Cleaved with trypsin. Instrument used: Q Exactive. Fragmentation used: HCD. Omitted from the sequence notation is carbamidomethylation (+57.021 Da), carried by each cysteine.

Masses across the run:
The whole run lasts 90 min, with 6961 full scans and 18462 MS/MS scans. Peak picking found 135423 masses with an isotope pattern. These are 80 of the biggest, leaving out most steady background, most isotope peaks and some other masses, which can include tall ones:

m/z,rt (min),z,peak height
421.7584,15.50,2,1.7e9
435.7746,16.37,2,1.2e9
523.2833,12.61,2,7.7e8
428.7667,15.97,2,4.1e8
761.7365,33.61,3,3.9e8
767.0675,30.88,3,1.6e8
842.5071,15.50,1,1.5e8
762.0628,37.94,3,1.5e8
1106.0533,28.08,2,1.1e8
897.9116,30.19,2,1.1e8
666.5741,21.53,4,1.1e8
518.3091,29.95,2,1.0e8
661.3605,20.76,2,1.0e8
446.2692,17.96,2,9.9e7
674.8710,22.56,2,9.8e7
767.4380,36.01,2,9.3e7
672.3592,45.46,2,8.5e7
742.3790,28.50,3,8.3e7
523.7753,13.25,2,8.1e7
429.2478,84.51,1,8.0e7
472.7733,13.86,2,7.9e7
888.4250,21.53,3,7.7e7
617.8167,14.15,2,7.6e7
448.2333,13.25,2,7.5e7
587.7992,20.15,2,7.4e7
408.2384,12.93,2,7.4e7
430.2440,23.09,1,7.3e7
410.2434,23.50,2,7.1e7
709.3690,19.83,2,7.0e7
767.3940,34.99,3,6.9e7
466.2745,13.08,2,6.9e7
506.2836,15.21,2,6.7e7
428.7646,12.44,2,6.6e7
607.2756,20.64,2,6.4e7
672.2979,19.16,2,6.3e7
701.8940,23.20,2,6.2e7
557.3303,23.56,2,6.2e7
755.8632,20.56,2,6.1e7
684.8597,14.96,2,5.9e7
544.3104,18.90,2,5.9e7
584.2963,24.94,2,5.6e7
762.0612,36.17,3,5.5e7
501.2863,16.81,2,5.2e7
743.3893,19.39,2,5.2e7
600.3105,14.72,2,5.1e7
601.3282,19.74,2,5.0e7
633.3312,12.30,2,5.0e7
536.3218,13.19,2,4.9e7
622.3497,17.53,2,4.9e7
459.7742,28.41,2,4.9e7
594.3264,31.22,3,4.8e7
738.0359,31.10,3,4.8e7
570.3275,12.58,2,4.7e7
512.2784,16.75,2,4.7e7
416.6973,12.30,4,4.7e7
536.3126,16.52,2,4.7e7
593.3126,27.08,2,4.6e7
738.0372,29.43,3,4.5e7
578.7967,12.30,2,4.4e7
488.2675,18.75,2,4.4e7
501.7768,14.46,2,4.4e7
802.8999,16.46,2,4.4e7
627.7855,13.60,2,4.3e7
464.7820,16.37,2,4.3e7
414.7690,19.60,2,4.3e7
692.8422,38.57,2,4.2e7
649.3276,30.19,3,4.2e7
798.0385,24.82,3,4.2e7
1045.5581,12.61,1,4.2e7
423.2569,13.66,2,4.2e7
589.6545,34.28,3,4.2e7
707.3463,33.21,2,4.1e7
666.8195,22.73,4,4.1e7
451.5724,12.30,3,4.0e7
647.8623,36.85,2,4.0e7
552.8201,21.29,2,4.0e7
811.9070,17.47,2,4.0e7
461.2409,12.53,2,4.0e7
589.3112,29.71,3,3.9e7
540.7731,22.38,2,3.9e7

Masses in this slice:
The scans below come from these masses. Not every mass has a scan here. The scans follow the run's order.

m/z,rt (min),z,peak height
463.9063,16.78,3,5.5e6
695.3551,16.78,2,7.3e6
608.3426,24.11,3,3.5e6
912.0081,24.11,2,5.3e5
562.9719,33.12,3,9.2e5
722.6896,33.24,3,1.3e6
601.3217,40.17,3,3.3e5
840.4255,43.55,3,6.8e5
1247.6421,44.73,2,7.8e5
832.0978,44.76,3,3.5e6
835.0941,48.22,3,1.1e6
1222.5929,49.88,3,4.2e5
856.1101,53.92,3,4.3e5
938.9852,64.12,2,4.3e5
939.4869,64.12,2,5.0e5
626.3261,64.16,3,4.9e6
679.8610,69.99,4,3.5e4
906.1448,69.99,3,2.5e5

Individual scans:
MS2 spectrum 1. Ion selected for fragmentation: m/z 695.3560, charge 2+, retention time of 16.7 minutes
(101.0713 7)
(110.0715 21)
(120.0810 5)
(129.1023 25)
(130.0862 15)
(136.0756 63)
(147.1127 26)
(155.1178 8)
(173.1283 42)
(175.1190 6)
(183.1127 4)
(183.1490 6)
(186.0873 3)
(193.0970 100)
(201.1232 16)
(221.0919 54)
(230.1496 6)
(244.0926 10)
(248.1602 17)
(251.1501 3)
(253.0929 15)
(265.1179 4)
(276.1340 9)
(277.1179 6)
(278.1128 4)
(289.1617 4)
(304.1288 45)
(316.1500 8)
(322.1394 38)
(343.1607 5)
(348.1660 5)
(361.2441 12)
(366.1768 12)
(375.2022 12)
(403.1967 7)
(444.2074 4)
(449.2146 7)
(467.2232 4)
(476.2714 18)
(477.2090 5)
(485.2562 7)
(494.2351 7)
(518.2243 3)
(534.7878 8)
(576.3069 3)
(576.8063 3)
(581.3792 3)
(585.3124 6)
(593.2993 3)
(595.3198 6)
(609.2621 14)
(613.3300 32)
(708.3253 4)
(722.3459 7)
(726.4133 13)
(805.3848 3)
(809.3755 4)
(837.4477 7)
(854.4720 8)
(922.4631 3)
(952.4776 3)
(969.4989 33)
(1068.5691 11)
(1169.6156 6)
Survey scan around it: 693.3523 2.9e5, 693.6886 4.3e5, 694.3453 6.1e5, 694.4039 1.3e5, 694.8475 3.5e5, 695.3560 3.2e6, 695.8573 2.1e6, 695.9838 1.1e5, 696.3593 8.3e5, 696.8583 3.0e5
Identified fragments: 101.0713 = Imm-Q; 110.0715 = Imm-H; 129.1023 = y(1)-H2O+; 130.0862 = y(1)-NH3+; 136.0756 = Imm-Y; 147.1127 = y(1)+; 173.1283 = internal-TV-CO; 183.1127 = internal-TV-H2O; 193.0970 = a(2)+; 201.1232 = internal-TV; 221.0919 = b(2)+; 230.1496 = y(2)-H2O+; 244.0926 = internal-DQ; 248.1602 = y(2)+; 251.1501 = internal-IH; 253.0929 = internal-HD; 265.1179 = internal-YT; 304.1288 = b(3)-H2O+; 316.1500 = internal-TVD; 322.1394 = b(3)+; 343.1607 = internal-VDQ; 361.2441 = y(3)+; 366.1768 = internal-IHD; 403.1967 = b(4)-H2O+; 444.2074 = internal-TVDQ; 467.2232 = internal-HDLT; 476.2714 = y(4)+; 485.2562 = y(8)++; 494.2351 = internal-DQIH; 518.2243 = b(5)-H2O+; 534.7878 = y(9)++; 576.3069 = y(10)-H2O++; 576.8063 = y(10)-H2O++ isotope; 585.3124 = y(10)++; 595.3198 = y(5)-H2O+; 613.3300 = y(5)+; 726.4133 = y(6)+; 837.4477 = y(7)-NH3+; 854.4720 = y(7)+; 952.4776 = y(8)-NH3+; 969.4989 = y(8)+; 1068.5691 = y(9)+; 1169.6156 = y(10)+
Leading candidate: GYTVDQIHDLTK (99%)

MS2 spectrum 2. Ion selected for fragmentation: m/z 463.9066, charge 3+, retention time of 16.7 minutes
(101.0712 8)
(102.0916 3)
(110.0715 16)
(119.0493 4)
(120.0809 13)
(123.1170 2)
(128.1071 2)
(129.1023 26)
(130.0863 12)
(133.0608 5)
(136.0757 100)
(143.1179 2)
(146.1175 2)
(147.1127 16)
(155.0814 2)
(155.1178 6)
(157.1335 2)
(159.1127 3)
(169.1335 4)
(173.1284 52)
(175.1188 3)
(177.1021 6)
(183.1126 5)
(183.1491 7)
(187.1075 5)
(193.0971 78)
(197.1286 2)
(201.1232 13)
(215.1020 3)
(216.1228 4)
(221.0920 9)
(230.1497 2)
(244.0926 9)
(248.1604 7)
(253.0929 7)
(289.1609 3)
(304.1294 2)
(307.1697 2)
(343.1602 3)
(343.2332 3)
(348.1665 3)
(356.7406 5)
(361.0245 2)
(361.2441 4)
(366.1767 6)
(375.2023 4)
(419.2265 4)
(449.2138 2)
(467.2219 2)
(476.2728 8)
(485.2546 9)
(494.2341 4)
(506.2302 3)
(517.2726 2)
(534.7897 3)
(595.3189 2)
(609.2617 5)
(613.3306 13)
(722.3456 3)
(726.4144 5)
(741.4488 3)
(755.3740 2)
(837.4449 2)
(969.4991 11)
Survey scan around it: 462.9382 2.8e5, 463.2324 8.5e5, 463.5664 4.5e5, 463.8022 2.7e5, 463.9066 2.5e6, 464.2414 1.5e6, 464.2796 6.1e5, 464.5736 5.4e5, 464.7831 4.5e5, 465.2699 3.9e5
Same neutral mass as scan 1, in a different charge state and at about the same time. Shared peaks include scan 1's y(2)+, y(3)+, y(4)+, y(5)+, y(6)+, y(8)+, y(8)++ and y(9)++.
Identified fragments: 101.0712 = Imm-Q; 110.0715 = Imm-H; 129.1023 = y(1)-H2O+; 130.0863 = y(1)-NH3+; 136.0757 = Imm-Y; 147.1127 = y(1)+; 173.1284 = internal-TV-CO; 183.1126 = internal-TV-H2O; 187.1075 = internal-VD-CO; 193.0971 = a(2)+; 201.1232 = internal-TV; 215.1020 = internal-VD; 221.0920 = b(2)+; 230.1497 = y(2)-H2O+; 244.0926 = internal-DQ; 248.1604 = y(2)+; 253.0929 = internal-HD; 304.1294 = b(3)-H2O+; 307.1697 = y(5)++; 343.1602 = internal-VDQ; 343.2332 = y(3)-H2O+; 361.2441 = y(3)+; 366.1767 = internal-IHD; 419.2265 = y(7)-NH3++; 467.2219 = internal-HDLT; 476.2728 = y(4)+; 485.2546 = y(8)++; 494.2341 = internal-DQIH; 506.2302 = b(9)-H2O++; 534.7897 = y(9)++; 595.3189 = y(5)-H2O+; 613.3306 = y(5)+; 726.4144 = y(6)+; 837.4449 = y(7)-NH3+; 969.4991 = y(8)+
Leading candidate: GYTVDQIHDLTK (99%)

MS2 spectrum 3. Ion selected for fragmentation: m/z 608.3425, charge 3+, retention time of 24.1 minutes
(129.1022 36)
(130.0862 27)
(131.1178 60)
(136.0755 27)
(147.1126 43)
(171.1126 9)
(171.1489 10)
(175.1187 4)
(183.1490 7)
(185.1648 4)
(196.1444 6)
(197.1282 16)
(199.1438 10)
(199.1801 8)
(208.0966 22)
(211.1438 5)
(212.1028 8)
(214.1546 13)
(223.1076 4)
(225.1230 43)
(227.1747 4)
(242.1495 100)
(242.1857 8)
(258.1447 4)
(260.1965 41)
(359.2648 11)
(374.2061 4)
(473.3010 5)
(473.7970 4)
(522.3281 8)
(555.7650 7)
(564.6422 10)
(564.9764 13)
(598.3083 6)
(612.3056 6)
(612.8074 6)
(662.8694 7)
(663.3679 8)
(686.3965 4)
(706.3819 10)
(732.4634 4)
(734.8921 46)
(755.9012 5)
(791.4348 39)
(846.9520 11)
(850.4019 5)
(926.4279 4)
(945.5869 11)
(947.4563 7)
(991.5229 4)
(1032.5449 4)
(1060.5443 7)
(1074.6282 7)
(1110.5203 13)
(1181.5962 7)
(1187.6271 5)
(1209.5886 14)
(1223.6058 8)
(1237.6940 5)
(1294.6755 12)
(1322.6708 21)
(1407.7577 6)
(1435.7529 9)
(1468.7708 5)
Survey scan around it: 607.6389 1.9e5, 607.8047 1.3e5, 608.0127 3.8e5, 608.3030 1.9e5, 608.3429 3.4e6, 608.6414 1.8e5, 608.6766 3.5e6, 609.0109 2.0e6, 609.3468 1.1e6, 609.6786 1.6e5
Identified fragments: 129.1022 = y(1)-H2O+; 130.0862 = y(1)-NH3+; 136.0755 = Imm-Y; 147.1126 = y(1)+; 171.1126 = internal-IG; 183.1490 = internal-PI-CO; 211.1438 = internal-PI; 214.1546 = a(2)+; 225.1230 = b(2)-NH3+; 242.1495 = b(2)+; 242.1857 = y(2)-H2O+; 258.1447 = internal-IGS; 260.1965 = y(2)+; 359.2648 = y(3)+; 374.2061 = internal-PIY; 473.3010 = y(8)++; 522.3281 = y(4)+; 662.8694 = y(11)++; 663.3679 = y(11)++ isotope; 706.3819 = y(12)++; 732.4634 = y(6)+; 734.8921 = y(13)++; 791.4348 = y(14)++; 846.9520 = y(15)-NH3++; 945.5869 = y(8)+; 1074.6282 = y(9)+; 1237.6940 = y(10)+; 1468.7708 = y(13)+
Leading candidate: LQIGSSYEGRPIYVLK (99%)

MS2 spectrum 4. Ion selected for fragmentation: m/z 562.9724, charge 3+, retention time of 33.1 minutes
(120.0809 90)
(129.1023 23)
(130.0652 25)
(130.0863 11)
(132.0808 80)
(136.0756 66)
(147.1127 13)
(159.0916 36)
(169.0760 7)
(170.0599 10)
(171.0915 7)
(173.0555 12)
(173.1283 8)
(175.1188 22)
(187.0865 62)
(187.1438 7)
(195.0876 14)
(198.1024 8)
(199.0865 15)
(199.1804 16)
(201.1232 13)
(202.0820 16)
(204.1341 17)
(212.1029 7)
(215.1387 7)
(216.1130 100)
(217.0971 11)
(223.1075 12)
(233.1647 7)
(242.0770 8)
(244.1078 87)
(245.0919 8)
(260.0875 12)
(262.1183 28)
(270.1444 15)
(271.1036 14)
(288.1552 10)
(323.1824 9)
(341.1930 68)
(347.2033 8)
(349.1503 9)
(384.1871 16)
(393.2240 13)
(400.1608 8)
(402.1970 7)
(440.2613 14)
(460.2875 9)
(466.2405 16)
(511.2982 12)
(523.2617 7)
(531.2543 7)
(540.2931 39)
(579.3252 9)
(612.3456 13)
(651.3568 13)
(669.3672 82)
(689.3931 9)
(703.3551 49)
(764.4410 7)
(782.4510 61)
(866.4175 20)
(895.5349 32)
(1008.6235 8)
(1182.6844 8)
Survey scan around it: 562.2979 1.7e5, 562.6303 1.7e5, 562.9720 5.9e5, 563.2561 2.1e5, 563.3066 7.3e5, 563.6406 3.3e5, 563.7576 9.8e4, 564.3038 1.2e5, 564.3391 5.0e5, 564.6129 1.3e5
Identified fragments: 120.0809 = Imm-F; 129.1023 = y(1)-H2O+; 130.0863 = y(1)-NH3+; 147.1127 = y(1)+; 159.0916 = Imm-W; 173.1283 = internal-SL-CO; 195.0876 = internal-HG; 201.1232 = internal-SL; 202.0820 = internal-NS; 204.1341 = y(2)+; 216.1130 = a(2)+; 244.1078 = b(2)+; 262.1183 = internal-FN; 270.1444 = internal-SSL-H2O; 288.1552 = internal-SSL; 323.1824 = y(3)-H2O+; 341.1930 = y(3)+; 349.1503 = internal-FNS; 402.1970 = internal-NSSL; 440.2613 = y(4)+; 511.2982 = y(5)+; 612.3456 = y(6)+; 651.3568 = y(7)-H2O+; 669.3672 = y(7)+; 764.4410 = y(8)-H2O+; 782.4510 = y(8)+; 895.5349 = y(9)+; 1008.6235 = y(10)+; 1182.6844 = y(12)+
Leading candidate: GWFNSSLIIGTAVHGK (99%)

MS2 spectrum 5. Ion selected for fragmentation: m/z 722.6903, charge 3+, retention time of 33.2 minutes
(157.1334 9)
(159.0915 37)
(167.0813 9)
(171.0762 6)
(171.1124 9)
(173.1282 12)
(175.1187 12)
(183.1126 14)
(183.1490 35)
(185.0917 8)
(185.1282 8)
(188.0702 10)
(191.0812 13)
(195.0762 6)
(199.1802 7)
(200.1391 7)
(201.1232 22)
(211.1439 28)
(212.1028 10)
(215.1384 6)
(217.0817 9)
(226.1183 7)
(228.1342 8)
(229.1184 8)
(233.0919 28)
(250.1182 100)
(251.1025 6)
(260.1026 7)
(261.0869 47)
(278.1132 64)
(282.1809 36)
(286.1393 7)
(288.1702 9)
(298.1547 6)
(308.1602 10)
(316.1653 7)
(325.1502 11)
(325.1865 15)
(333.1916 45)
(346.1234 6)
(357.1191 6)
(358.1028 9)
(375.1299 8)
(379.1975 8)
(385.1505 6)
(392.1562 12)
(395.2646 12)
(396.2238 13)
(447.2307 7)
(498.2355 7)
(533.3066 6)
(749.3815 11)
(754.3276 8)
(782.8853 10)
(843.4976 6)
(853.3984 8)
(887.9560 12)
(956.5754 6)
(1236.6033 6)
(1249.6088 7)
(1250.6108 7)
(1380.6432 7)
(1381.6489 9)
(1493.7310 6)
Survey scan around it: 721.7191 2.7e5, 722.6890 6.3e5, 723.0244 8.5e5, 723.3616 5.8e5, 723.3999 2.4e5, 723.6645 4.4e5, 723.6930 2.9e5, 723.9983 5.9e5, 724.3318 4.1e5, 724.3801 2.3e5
Identified fragments: 157.1334 = internal-LA-CO; 159.0915 = Imm-W; 173.1282 = internal-TV-CO; 183.1126 = internal-TV-H2O; 183.1490 = internal-PL-CO; 185.1282 = internal-LA; 201.1232 = internal-TV; 211.1439 = internal-PL; 212.1028 = internal-NP; 217.0817 = internal-SE; 250.1182 = a(2)+; 260.1026 = b(2)-H2O+; 261.0869 = b(2)-NH3+; 278.1132 = b(2)+; 282.1809 = internal-PLA; 316.1653 = y(2)-NH3+; 325.1865 = internal-NPL; 333.1916 = y(2)+; 375.1299 = b(3)-NH3+; 392.1562 = b(3)+; 395.2646 = internal-PLAL; 396.2238 = internal-NPLA; 533.3066 = y(4)+; 749.3815 = y(6)+; 782.8853 = y(13)++; 887.9560 = y(15)++; 1249.6088 = y(10)+; 1250.6108 = y(10)+ isotope; 1380.6432 = y(11)+; 1381.6489 = y(11)+ isotope; 1493.7310 = y(12)+
Leading candidate: NYNPLALMEENKSETVWK (99%)

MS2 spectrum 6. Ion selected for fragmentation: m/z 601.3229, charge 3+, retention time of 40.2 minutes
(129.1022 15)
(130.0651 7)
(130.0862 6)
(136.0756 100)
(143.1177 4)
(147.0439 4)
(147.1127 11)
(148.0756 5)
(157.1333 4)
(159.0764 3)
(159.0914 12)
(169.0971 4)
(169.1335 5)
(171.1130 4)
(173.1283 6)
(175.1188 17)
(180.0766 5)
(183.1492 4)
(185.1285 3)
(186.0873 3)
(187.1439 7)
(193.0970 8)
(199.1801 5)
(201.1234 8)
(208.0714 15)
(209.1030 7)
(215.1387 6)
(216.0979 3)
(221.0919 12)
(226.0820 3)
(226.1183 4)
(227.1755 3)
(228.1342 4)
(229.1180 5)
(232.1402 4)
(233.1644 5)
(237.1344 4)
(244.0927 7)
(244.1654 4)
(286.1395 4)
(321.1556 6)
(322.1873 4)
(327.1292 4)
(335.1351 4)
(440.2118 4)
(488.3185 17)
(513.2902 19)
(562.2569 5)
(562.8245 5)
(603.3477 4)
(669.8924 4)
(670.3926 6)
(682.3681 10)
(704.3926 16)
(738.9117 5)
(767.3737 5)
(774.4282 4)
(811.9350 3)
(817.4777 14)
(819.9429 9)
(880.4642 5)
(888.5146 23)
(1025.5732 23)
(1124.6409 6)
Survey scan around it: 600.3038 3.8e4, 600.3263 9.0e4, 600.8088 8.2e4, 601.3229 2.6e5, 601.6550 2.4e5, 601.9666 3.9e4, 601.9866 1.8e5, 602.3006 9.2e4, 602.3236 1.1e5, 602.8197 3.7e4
Identified fragments: 136.0756 = Imm-Y; 157.1333 = internal-AI-CO; 173.1283 = internal-SL-CO; 175.1188 = y(1)+; 185.1285 = internal-AI; 187.1439 = internal-TL-CO; 193.0970 = a(2)+; 199.1801 = internal-LL-CO; 201.1234 = internal-SL; 209.1030 = internal-HA; 215.1387 = internal-TL; 216.0979 = internal-NE-CO; 221.0919 = b(2)+; 226.0820 = internal-NE-H2O; 227.1755 = internal-LL; 237.1344 = internal-VH; 244.0927 = internal-NE; 322.1873 = internal-HAI; 335.1351 = b(3)+; 488.3185 = y(4)+; 513.2902 = y(9)++; 562.8245 = y(10)++; 603.3477 = y(5)+; 669.8924 = y(12)++; 670.3926 = y(12)++ isotope; 704.3926 = y(6)+; 817.4777 = y(7)+; 819.9429 = y(15)++; 888.5146 = y(8)+; 1025.5732 = y(9)+; 1124.6409 = y(10)+
Leading candidate: YGNETLVHAITDSLLR (99%)

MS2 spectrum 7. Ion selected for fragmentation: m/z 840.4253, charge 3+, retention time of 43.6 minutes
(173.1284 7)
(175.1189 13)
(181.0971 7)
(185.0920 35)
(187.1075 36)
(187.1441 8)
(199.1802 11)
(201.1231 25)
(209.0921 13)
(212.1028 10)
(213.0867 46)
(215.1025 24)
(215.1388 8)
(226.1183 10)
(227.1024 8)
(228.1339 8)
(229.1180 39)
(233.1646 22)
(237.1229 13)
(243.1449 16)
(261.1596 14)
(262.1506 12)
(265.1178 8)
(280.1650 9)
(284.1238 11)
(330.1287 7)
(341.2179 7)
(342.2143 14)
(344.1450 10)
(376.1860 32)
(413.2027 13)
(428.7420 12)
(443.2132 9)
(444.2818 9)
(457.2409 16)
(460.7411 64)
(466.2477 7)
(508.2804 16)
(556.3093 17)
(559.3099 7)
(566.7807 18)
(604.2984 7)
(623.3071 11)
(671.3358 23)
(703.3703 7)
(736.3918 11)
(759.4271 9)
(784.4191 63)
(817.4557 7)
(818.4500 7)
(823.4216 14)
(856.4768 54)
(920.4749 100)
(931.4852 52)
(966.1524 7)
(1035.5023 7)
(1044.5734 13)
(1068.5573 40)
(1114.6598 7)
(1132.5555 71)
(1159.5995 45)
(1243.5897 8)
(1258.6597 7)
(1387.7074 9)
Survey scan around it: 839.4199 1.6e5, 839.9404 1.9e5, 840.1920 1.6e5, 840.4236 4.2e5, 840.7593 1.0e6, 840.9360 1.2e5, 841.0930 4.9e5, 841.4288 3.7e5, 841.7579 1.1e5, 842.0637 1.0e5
Identified fragments: 173.1284 = internal-SL-CO; 185.0920 = internal-PS; 187.1075 = internal-VD-CO; 187.1441 = internal-TL-CO; 201.1231 = internal-SL; 209.0921 = internal-EP-H2O; 213.0867 = internal-PD; 215.1025 = internal-VD; 215.1388 = internal-TL; 226.1183 = b(2)-NH3+; 227.1024 = internal-EP; 229.1180 = internal-DL; 233.1646 = internal-LF-CO; 243.1449 = b(2)+; 261.1596 = internal-LF; 330.1287 = internal-DVD; 342.2143 = b(3)+; 344.1450 = internal-DVE; 376.1860 = internal-DLF; 413.2027 = internal-DPSL; 428.7420 = y(8)-CH4SO++; 443.2132 = internal-DVDL; 444.2818 = y(4)-CH4SO+; 457.2409 = b(4)+; 460.7411 = y(8)++; 466.2477 = b(8)++; 508.2804 = y(4)+; 556.3093 = b(5)+; 559.3099 = y(5)-CH4SO+; 566.7807 = y(10)++; 623.3071 = y(5)+; 671.3358 = b(6)+; 736.3918 = y(6)+; 759.4271 = y(7)-CH4SO+; 784.4191 = b(7)+; 823.4216 = y(7)+; 856.4768 = y(8)-CH4SO+; 920.4749 = y(8)+; 931.4852 = b(8)+; 1035.5023 = y(9)+; 1044.5734 = b(9)+; 1068.5573 = y(10)-CH4SO+; 1132.5555 = y(10)+; 1159.5995 = b(10)+; 1243.5897 = y(11)-H2O+; 1258.6597 = b(11)+; 1387.7074 = b(12)+
Leading candidate: NKVDVDLFIDVEPDPSLDM(+15.99)TLK (99%)

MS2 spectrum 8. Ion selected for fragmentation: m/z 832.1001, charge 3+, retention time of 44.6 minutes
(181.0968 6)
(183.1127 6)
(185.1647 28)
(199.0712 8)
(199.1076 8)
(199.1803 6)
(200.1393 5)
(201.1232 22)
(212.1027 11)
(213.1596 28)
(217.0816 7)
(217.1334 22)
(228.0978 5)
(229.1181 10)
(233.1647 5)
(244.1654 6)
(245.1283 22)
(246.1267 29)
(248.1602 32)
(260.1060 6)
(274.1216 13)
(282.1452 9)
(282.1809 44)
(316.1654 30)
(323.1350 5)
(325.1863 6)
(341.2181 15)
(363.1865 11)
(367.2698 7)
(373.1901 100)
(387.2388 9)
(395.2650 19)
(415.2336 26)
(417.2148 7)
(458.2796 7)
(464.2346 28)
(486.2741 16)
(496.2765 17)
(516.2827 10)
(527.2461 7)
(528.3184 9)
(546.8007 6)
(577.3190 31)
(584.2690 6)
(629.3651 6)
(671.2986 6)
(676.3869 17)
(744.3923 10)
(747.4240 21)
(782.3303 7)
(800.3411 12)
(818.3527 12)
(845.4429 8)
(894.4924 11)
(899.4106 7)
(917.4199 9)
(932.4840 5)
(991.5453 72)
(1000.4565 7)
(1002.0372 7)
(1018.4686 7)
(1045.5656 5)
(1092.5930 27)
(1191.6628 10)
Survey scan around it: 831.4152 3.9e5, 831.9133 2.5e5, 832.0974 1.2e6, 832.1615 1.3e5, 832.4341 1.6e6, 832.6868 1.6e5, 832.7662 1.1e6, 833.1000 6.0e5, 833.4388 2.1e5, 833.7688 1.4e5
Identified fragments: 181.0968 = internal-PT-H2O; 183.1127 = internal-VT-H2O; 185.1647 = a(2)+; 199.0712 = internal-SE-H2O; 199.1076 = internal-PT; 201.1232 = internal-VT; 213.1596 = b(2)+; 217.0816 = internal-SE; 217.1334 = internal-PF-CO; 229.1181 = internal-EV; 245.1283 = internal-PF; 246.1267 = internal-CI-CO; 248.1602 = y(2)+; 260.1060 = internal-VC; 274.1216 = internal-CI; 316.1654 = internal-PFA; 363.1865 = y(3)+; 373.1901 = b(3)+; 415.2336 = internal-PFAV; 417.2148 = internal-TPFA; 458.2796 = a(4)+; 464.2346 = y(4)+; 486.2741 = b(4)+; 496.2765 = y(9)++; 528.3184 = internal-PFAVI; 546.8007 = y(10)++; 577.3190 = y(5)+; 629.3651 = internal-PFAVIT; 676.3869 = y(6)+; 747.4240 = y(7)+; 894.4924 = y(8)+; 991.5453 = y(9)+; 1092.5930 = y(10)+; 1191.6628 = y(11)+
Leading candidate: LVCIPTTSGTGSEVTPFAVITDTK (99%)

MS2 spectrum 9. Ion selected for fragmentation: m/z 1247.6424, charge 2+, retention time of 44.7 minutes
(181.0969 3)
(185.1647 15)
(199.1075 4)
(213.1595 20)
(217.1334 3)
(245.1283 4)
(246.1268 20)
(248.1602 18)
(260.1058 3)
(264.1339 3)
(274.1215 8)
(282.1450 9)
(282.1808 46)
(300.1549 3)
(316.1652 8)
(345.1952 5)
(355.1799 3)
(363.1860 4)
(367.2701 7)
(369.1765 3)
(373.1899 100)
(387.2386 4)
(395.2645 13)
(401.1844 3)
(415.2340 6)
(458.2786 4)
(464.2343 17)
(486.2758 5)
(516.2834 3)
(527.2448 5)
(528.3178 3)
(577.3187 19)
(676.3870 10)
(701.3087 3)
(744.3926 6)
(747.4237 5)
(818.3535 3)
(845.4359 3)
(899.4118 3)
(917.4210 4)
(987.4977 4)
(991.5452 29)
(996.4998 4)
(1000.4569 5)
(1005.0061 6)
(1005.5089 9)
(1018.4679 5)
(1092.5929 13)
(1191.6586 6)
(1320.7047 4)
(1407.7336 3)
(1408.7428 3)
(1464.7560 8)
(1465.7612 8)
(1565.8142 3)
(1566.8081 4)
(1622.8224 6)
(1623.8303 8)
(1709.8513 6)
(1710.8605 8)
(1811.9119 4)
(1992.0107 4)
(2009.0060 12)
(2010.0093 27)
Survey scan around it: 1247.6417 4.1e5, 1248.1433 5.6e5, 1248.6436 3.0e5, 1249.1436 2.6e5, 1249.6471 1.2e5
Same neutral mass as scan 8, at another charge and at about the same time. Shared peaks include scan 8's y(3)+, y(4)+, y(5)+, y(6)+, y(7)+, y(9)+, y(10)+ and y(11)+.
Identified fragments: 181.0969 = internal-PT-H2O; 185.1647 = a(2)+; 199.1075 = internal-PT; 213.1595 = b(2)+; 217.1334 = internal-PF-CO; 245.1283 = internal-PF; 246.1268 = internal-CI-CO; 248.1602 = y(2)+; 260.1058 = internal-VC; 274.1215 = internal-CI; 282.1450 = internal-PTT-H2O; 300.1549 = internal-PTT; 316.1652 = internal-PFA; 345.1952 = a(3)+; 355.1799 = b(3)-H2O+; 363.1860 = y(3)+; 373.1899 = b(3)+; 415.2340 = internal-PFAV; 458.2786 = a(4)+; 464.2343 = y(4)+; 486.2758 = b(4)+; 528.3178 = internal-PFAVI; 577.3187 = y(5)+; 676.3870 = y(6)+; 747.4237 = y(7)+; 991.5452 = y(9)+; 996.4998 = y(20)-NH3++; 1005.0061 = y(20)++; 1005.5089 = y(20)++ isotope; 1092.5929 = y(10)+; 1191.6586 = y(11)+; 1320.7047 = y(12)+; 1407.7336 = y(13)+; 1408.7428 = y(13)+ isotope; 1464.7560 = y(14)+; 1465.7612 = y(14)+ isotope; 1565.8142 = y(15)+; 1566.8081 = y(15)+ isotope; 1622.8224 = y(16)+; 1623.8303 = y(16)+ isotope; 1709.8513 = y(17)+; 1710.8605 = y(17)+ isotope; 2009.0060 = y(20)+; 2010.0093 = y(20)+ isotope
Leading candidate: LVCIPTTSGTGSEVTPFAVITDTK (99%)

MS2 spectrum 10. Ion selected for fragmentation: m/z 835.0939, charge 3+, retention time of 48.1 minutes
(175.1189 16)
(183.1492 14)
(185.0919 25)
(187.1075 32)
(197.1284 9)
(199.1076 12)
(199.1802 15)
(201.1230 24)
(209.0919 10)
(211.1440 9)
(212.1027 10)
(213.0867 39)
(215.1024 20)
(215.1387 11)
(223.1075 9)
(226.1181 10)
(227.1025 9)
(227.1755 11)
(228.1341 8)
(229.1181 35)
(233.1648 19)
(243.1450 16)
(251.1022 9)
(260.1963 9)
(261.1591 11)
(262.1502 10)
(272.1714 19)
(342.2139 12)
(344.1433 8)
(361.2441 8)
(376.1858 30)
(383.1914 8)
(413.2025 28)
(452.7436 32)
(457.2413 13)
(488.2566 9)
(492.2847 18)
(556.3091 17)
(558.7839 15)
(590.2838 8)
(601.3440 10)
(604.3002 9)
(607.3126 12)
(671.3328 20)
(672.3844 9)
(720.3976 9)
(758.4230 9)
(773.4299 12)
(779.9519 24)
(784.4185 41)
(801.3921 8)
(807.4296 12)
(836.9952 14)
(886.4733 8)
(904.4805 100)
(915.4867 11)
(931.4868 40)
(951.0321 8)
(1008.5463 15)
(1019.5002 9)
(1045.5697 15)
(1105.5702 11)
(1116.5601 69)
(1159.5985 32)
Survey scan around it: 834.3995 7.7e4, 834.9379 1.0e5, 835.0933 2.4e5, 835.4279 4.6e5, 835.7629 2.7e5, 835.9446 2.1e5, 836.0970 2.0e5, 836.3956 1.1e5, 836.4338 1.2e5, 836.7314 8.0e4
Relative to scan 7, this peptide measures about 15.99 Da lighter. Shared peaks include that scan's b(2)+, b(3)+, b(4)+, b(5)+, b(6)+, b(7)+, b(8)+ and b(10)+. Shifted by that mass: scan 7's y(4)+ to 492.2847, y(5)+ to 607.3126, y(6)+ to 720.3976, y(7)+ to 807.4296, y(8)+ to 904.4805.
Identified fragments: 185.0919 = internal-PS; 187.1075 = internal-VD-CO; 197.1284 = internal-TL-H2O; 199.1076 = internal-EP-CO; 201.1230 = internal-SL; 209.0919 = internal-EP-H2O; 213.0867 = internal-PD; 215.1024 = internal-VD; 215.1387 = internal-TL; 226.1181 = b(2)-NH3+; 227.1025 = internal-EP; 229.1181 = internal-DL; 233.1648 = internal-LF-CO; 243.1450 = b(2)+; 260.1963 = y(2)+; 261.1591 = internal-LF; 342.2139 = b(3)+; 344.1433 = internal-DVE; 361.2441 = y(3)+; 376.1858 = internal-DLF; 413.2025 = internal-DPSL; 452.7436 = y(8)++; 457.2413 = b(4)+; 492.2847 = y(4)+; 556.3091 = b(5)+; 558.7839 = y(10)++; 590.2838 = y(5)-NH3+; 607.3126 = y(5)+; 671.3328 = b(6)+; 720.3976 = y(6)+; 784.4185 = b(7)+; 807.4296 = y(7)+; 886.4733 = y(8)-H2O+; 904.4805 = y(8)+; 931.4868 = b(8)+; 1019.5002 = y(9)+; 1116.5601 = y(10)+; 1159.5985 = b(10)+
Leading candidate: NKVDVDLFIDVEPDPSLDMTLK (99%)

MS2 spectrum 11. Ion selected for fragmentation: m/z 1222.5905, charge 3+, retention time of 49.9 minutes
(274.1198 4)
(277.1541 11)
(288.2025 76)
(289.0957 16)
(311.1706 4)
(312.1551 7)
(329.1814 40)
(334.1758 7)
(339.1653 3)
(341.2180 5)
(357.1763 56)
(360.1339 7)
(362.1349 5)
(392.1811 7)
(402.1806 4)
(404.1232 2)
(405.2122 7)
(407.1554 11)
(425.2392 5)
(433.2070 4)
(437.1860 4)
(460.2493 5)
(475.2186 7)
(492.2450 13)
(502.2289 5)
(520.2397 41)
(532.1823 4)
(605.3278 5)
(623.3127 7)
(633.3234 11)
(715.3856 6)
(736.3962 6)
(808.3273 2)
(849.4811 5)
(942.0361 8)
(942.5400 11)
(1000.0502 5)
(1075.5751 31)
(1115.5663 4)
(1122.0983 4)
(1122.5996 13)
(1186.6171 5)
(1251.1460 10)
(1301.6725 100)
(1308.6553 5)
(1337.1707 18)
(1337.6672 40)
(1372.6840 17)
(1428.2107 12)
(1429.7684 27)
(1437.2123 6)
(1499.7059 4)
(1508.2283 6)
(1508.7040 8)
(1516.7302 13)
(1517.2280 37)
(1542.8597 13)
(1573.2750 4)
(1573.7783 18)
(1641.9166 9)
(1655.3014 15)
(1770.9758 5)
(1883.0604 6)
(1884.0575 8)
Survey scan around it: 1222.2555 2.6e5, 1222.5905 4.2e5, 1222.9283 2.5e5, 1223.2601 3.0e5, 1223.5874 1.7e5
Identified fragments: 274.1198 = internal-IC; 277.1541 = internal-IY; 288.2025 = y(2)+; 329.1814 = a(4)+; 334.1758 = internal-GIY; 339.1653 = b(4)-H2O+; 341.2180 = internal-LQV; 357.1763 = b(4)+; 405.2122 = internal-AGIY; 425.2392 = y(7)++; 437.1860 = internal-YIC; 460.2493 = y(4)+; 492.2450 = a(5)+; 502.2289 = b(5)-H2O+; 520.2397 = b(5)+; 605.3278 = a(6)+; 623.3127 = y(5)+; 633.3234 = b(6)+; 715.3856 = y(12)++; 736.3962 = y(6)+; 849.4811 = y(7)+; 942.0361 = y(16)++; 942.5400 = y(16)++ isotope; 1075.5751 = y(9)+; 1122.0983 = y(20)++; 1186.6171 = y(21)++; 1251.1460 = y(22)++; 1301.6725 = y(11)+; 1308.6553 = y(23)++; 1337.1707 = y(24)++; 1337.6672 = y(24)++ isotope; 1372.6840 = y(25)++; 1428.2107 = y(26)-H2O++; 1429.7684 = y(12)+; 1437.2123 = y(26)++; 1508.2283 = y(27)-H2O++; 1508.7040 = y(27)-NH3++; 1517.2280 = y(27)++; 1542.8597 = y(13)+; 1573.7783 = y(28)++; 1641.9166 = y(14)+; 1655.3014 = y(29)++; 1883.0604 = y(16)+; 1884.0575 = y(16)+ isotope
Leading candidate: DAGIYICQ(+0.98)AGDEESSADLQVLKPEPELIYGDLR (95%)

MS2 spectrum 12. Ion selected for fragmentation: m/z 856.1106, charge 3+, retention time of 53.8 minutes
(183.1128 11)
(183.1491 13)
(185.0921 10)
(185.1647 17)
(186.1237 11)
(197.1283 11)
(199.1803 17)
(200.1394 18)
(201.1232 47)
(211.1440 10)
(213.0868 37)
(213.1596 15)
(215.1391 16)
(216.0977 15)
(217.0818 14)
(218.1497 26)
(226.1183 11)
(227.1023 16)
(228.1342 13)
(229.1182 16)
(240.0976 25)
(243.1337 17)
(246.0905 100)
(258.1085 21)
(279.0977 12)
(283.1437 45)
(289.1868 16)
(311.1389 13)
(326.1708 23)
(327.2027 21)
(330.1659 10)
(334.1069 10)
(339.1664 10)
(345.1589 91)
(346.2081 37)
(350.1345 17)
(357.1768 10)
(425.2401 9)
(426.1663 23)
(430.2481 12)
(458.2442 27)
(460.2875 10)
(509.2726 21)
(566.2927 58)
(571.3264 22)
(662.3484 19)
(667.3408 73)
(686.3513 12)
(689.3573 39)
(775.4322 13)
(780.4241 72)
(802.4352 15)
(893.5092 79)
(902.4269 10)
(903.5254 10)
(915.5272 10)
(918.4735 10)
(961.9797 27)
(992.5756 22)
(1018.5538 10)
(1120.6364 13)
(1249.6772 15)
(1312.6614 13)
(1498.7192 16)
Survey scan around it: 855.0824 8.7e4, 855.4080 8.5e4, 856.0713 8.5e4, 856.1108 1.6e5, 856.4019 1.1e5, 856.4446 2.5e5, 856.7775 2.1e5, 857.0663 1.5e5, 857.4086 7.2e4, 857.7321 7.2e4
Identified fragments: 200.1394 = y(2)-H2O+; 201.1232 = y(2)-NH3+; 218.1497 = y(2)+; 246.0905 = b(2)+; 289.1868 = y(3)+; 330.1659 = internal-SLE; 339.1664 = internal-EQV-H2O; 346.2081 = y(4)+; 357.1768 = internal-EQV; 509.2726 = y(5)+; 566.2927 = y(6)+; 667.3408 = y(7)+; 780.4241 = y(8)+; 893.5092 = y(9)+; 902.4269 = b(8)+; 992.5756 = y(10)+; 1120.6364 = y(11)+; 1249.6772 = y(12)+
Leading candidate: MNILLDSDSQSLEQVIITGYGAAK (99%)

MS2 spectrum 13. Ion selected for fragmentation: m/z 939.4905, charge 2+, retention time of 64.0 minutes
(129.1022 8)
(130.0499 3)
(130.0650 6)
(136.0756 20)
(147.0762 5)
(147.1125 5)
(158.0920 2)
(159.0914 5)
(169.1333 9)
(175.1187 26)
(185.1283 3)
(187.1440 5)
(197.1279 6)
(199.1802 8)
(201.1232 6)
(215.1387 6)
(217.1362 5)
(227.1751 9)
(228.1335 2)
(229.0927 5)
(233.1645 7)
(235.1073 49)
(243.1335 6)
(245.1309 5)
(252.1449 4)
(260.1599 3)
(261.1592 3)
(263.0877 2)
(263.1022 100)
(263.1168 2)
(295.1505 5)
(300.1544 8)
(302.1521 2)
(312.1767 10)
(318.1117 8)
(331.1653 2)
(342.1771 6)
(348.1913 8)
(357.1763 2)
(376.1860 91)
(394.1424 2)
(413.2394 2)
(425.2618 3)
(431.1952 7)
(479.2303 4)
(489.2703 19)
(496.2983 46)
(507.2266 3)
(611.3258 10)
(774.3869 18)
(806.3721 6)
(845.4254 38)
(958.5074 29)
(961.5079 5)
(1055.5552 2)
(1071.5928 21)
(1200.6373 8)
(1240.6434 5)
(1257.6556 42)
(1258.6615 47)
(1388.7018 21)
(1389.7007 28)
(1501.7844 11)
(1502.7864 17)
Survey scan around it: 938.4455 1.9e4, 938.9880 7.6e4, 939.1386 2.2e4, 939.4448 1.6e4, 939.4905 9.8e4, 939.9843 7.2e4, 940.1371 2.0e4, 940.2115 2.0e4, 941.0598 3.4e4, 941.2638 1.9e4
Identified fragments: 136.0756 = Imm-Y; 158.0920 = y(1)-NH3+; 175.1187 = y(1)+; 185.1283 = internal-IA; 199.1802 = internal-IL-CO; 215.1387 = internal-EL-CO; 217.1362 = internal-LM-CO; 227.1751 = internal-IL; 233.1645 = internal-FI-CO; 235.1073 = a(2)+; 243.1335 = internal-EL; 245.1309 = internal-LM; 261.1592 = internal-FI; 263.1022 = b(2)+; 295.1505 = y(2)-NH3+; 300.1544 = internal-GEL; 302.1521 = internal-LMG; 312.1767 = y(2)+; 318.1117 = internal-MGE; 348.1913 = a(3)+; 376.1860 = b(3)+; 413.2394 = internal-GELI; 425.2618 = y(3)+; 431.1952 = internal-LMGE; 489.2703 = b(4)+; 496.2983 = y(4)+; 611.3258 = y(5)+; 774.3869 = y(6)+; 806.3721 = b(7)+; 845.4254 = y(7)+; 958.5074 = y(8)+; 1071.5928 = y(9)+; 1200.6373 = y(10)+; 1257.6556 = y(11)+; 1258.6615 = y(11)+ isotope; 1388.7018 = y(12)+; 1389.7007 = y(12)+ isotope; 1501.7844 = y(13)+; 1502.7864 = y(13)+ isotope
Leading candidate: DFILMGELIAYDALHR isolated at M+1 (99%)

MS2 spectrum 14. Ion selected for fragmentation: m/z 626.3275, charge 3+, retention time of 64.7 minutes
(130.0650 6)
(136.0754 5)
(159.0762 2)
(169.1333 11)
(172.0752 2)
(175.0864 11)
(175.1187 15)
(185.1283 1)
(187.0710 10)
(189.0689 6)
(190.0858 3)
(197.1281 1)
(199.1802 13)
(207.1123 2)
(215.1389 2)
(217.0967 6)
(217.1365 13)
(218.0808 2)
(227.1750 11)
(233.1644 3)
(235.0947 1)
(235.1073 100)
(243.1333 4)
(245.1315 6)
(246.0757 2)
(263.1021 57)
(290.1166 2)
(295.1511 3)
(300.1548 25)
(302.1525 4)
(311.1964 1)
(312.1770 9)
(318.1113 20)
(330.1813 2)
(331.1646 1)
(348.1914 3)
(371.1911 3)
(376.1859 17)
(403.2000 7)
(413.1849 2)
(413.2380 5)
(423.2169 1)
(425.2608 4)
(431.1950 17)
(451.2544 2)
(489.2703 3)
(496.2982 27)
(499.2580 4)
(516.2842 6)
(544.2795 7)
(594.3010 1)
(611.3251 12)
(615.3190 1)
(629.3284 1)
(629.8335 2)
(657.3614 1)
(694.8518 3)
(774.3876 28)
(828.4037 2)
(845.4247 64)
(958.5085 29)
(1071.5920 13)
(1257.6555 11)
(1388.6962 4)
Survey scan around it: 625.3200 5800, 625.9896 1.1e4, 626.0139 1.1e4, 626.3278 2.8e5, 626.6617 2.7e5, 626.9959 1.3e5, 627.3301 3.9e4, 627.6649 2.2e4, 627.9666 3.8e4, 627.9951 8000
Identified fragments: 136.0754 = Imm-Y; 159.0762 = internal-GE-CO; 175.1187 = y(1)+; 185.1283 = internal-IA; 187.0710 = internal-GE; 189.0689 = internal-MG; 199.1802 = internal-IL-CO; 215.1389 = internal-EL-CO; 217.1365 = internal-LM-CO; 227.1750 = internal-IL; 235.1073 = a(2)+; 243.1333 = internal-EL; 245.1315 = internal-LM; 263.1021 = b(2)+; 295.1511 = y(2)-NH3+; 300.1548 = internal-GEL; 302.1525 = internal-LMG; 312.1770 = y(2)+; 318.1113 = internal-MGE; 348.1914 = a(3)+; 376.1859 = b(3)+; 413.2380 = internal-GELI; 423.2169 = y(7)++; 425.2608 = y(3)+; 431.1950 = internal-LMGE; 489.2703 = b(4)+; 496.2982 = y(4)+; 594.3010 = y(5)-NH3+; 611.3251 = y(5)+; 629.3284 = y(11)++; 694.8518 = y(12)++; 774.3876 = y(6)+; 828.4037 = y(7)-NH3+; 845.4247 = y(7)+; 958.5085 = y(8)+; 1071.5920 = y(9)+; 1257.6555 = y(11)+; 1388.6962 = y(12)+
Leading candidate: DFILMGELIAYDALHR (99%)

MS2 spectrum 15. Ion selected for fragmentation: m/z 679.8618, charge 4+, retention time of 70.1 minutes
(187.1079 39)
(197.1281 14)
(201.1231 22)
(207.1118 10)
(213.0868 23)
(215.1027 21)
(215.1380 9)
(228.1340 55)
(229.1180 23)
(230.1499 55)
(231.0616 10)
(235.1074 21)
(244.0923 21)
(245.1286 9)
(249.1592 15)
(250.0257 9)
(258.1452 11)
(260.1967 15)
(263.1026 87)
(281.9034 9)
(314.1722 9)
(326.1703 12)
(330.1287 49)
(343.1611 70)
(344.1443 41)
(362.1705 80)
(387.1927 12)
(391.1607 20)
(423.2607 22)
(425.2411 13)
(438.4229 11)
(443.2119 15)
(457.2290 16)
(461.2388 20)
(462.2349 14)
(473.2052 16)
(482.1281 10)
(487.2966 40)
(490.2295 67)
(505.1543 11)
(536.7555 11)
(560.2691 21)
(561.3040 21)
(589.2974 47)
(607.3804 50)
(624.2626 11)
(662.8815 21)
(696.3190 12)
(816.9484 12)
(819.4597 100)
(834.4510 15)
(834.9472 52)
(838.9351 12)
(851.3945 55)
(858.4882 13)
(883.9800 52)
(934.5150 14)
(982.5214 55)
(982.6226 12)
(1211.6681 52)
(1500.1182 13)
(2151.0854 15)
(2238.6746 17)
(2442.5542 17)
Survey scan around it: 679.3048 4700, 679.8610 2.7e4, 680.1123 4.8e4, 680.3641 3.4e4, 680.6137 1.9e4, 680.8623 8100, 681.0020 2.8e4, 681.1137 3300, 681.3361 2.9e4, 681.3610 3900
Identified fragments: 187.1079 = internal-DV-CO; 197.1281 = internal-LT-H2O; 201.1231 = internal-DL-CO; 207.1118 = internal-AY-CO; 213.0868 = internal-PD; 215.1027 = internal-DV; 215.1380 = internal-LT; 228.1340 = b(2)+; 229.1180 = internal-DL; 230.1499 = internal-TK; 231.0616 = internal-DD; 235.1074 = internal-AY; 244.0923 = internal-QD; 260.1967 = y(2)+; 263.1026 = internal-DF; 314.1722 = internal-DVV; 326.1703 = internal-PDI; 330.1287 = internal-VDD; 343.1611 = b(3)+; 344.1443 = internal-DDL; 362.1705 = internal-DFV; 391.1607 = internal-QDF; 423.2607 = y(3)+; 443.2119 = internal-VDDL; 457.2290 = internal-DDLL; 461.2388 = internal-VFDV; 462.2349 = a(4)+; 473.2052 = b(4)-NH3+; 490.2295 = b(4)+; 560.2691 = internal-PDIAY; 561.3040 = a(5)+; 589.2974 = b(5)+; 607.3804 = y(5)+; 662.8815 = y(11)++; 819.4597 = y(7)+; 834.4510 = y(14)++; 851.3945 = b(7)+; 883.9800 = y(15)++; 982.5214 = y(8)+; 1211.6681 = y(10)+
Leading candidate: VQDFVFDVVDDLLTKYPDIAYIK (99%)

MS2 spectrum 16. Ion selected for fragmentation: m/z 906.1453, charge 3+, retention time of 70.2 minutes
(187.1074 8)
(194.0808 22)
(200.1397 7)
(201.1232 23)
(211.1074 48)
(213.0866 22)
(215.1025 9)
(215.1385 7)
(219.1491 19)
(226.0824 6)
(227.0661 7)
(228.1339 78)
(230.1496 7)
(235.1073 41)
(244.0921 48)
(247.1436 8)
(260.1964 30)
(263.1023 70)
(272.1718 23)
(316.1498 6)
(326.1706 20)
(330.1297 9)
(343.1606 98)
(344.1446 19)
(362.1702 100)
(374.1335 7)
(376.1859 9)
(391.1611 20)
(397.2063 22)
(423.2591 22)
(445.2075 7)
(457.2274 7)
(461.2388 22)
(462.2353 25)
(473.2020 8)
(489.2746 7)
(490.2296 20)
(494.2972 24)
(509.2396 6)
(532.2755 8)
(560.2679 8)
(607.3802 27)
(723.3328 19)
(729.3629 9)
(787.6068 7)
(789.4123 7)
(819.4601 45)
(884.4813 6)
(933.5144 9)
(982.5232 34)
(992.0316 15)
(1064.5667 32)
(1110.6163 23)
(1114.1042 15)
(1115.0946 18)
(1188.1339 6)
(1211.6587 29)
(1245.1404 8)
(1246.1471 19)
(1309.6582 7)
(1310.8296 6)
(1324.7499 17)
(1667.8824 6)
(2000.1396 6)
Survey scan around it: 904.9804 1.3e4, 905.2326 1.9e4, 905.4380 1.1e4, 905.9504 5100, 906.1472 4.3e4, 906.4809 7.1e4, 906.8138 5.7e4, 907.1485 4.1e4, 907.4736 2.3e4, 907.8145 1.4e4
Same neutral mass as scan 15, in a different charge state and at about the same time. Shared peaks include that scan's b(3)+, b(4)+, y(2)+, y(3)+, y(5)+, y(7)+, y(8)+ and y(10)+.
Identified fragments: 187.1074 = internal-DV-CO; 200.1397 = a(2)+; 211.1074 = b(2)-NH3+; 213.0866 = internal-PD; 215.1025 = internal-DV; 215.1385 = internal-LT; 219.1491 = internal-FV-CO; 228.1339 = b(2)+; 230.1496 = internal-TK; 235.1073 = internal-AY; 244.0921 = internal-QD; 247.1436 = internal-FV; 260.1964 = y(2)+; 263.1023 = internal-DF; 326.1706 = internal-PDI; 330.1297 = internal-VDD; 343.1606 = b(3)+; 344.1446 = internal-DDL; 362.1702 = internal-DFV; 391.1611 = internal-QDF; 397.2063 = internal-PDIA; 423.2591 = y(3)+; 457.2274 = internal-DDLL; 461.2388 = internal-VFDV; 462.2353 = a(4)+; 473.2020 = b(4)-NH3+; 490.2296 = b(4)+; 494.2972 = y(4)+; 509.2396 = internal-DFVF; 560.2679 = internal-PDIAY; 607.3802 = y(5)+; 819.4601 = y(7)+; 933.5144 = y(16)++; 982.5232 = y(8)+; 1064.5667 = y(18)++; 1110.6163 = y(9)+; 1114.1042 = y(19)++; 1211.6587 = y(10)+; 1245.1404 = y(21)++; 1324.7499 = y(11)+; 1667.8824 = y(14)+
Leading candidate: VQDFVFDVVDDLLTKYPDIAYIK (99%)

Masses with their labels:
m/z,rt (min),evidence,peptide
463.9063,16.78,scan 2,GYTVDQIHDLTK
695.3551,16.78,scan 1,GYTVDQIHDLTK
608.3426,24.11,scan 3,LQIGSSYEGRPIYVLK
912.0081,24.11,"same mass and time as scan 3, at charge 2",LQIGSSYEGRPIYVLK
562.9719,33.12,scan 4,GWFNSSLIIGTAVHGK
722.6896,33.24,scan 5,NYNPLALMEENKSETVWK
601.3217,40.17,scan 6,YGNETLVHAITDSLLR
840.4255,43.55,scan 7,NKVDVDLFIDVEPDPSLDM(+15.99)TLK
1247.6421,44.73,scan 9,LVCIPTTSGTGSEVTPFAVITDTK
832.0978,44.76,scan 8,LVCIPTTSGTGSEVTPFAVITDTK
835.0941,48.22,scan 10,NKVDVDLFIDVEPDPSLDMTLK
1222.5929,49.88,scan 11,DAGIYICQ(+0.98)AGDEESSADLQVLKPEPELIYGDLR
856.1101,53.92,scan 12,MNILLDSDSQSLEQVIITGYGAAK
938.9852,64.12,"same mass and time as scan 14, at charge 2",DFILMGELIAYDALHR
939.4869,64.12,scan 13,DFILMGELIAYDALHR isolated at M+1
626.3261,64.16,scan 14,DFILMGELIAYDALHR
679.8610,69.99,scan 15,VQDFVFDVVDDLLTKYPDIAYIK
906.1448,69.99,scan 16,VQDFVFDVVDDLLTKYPDIAYIK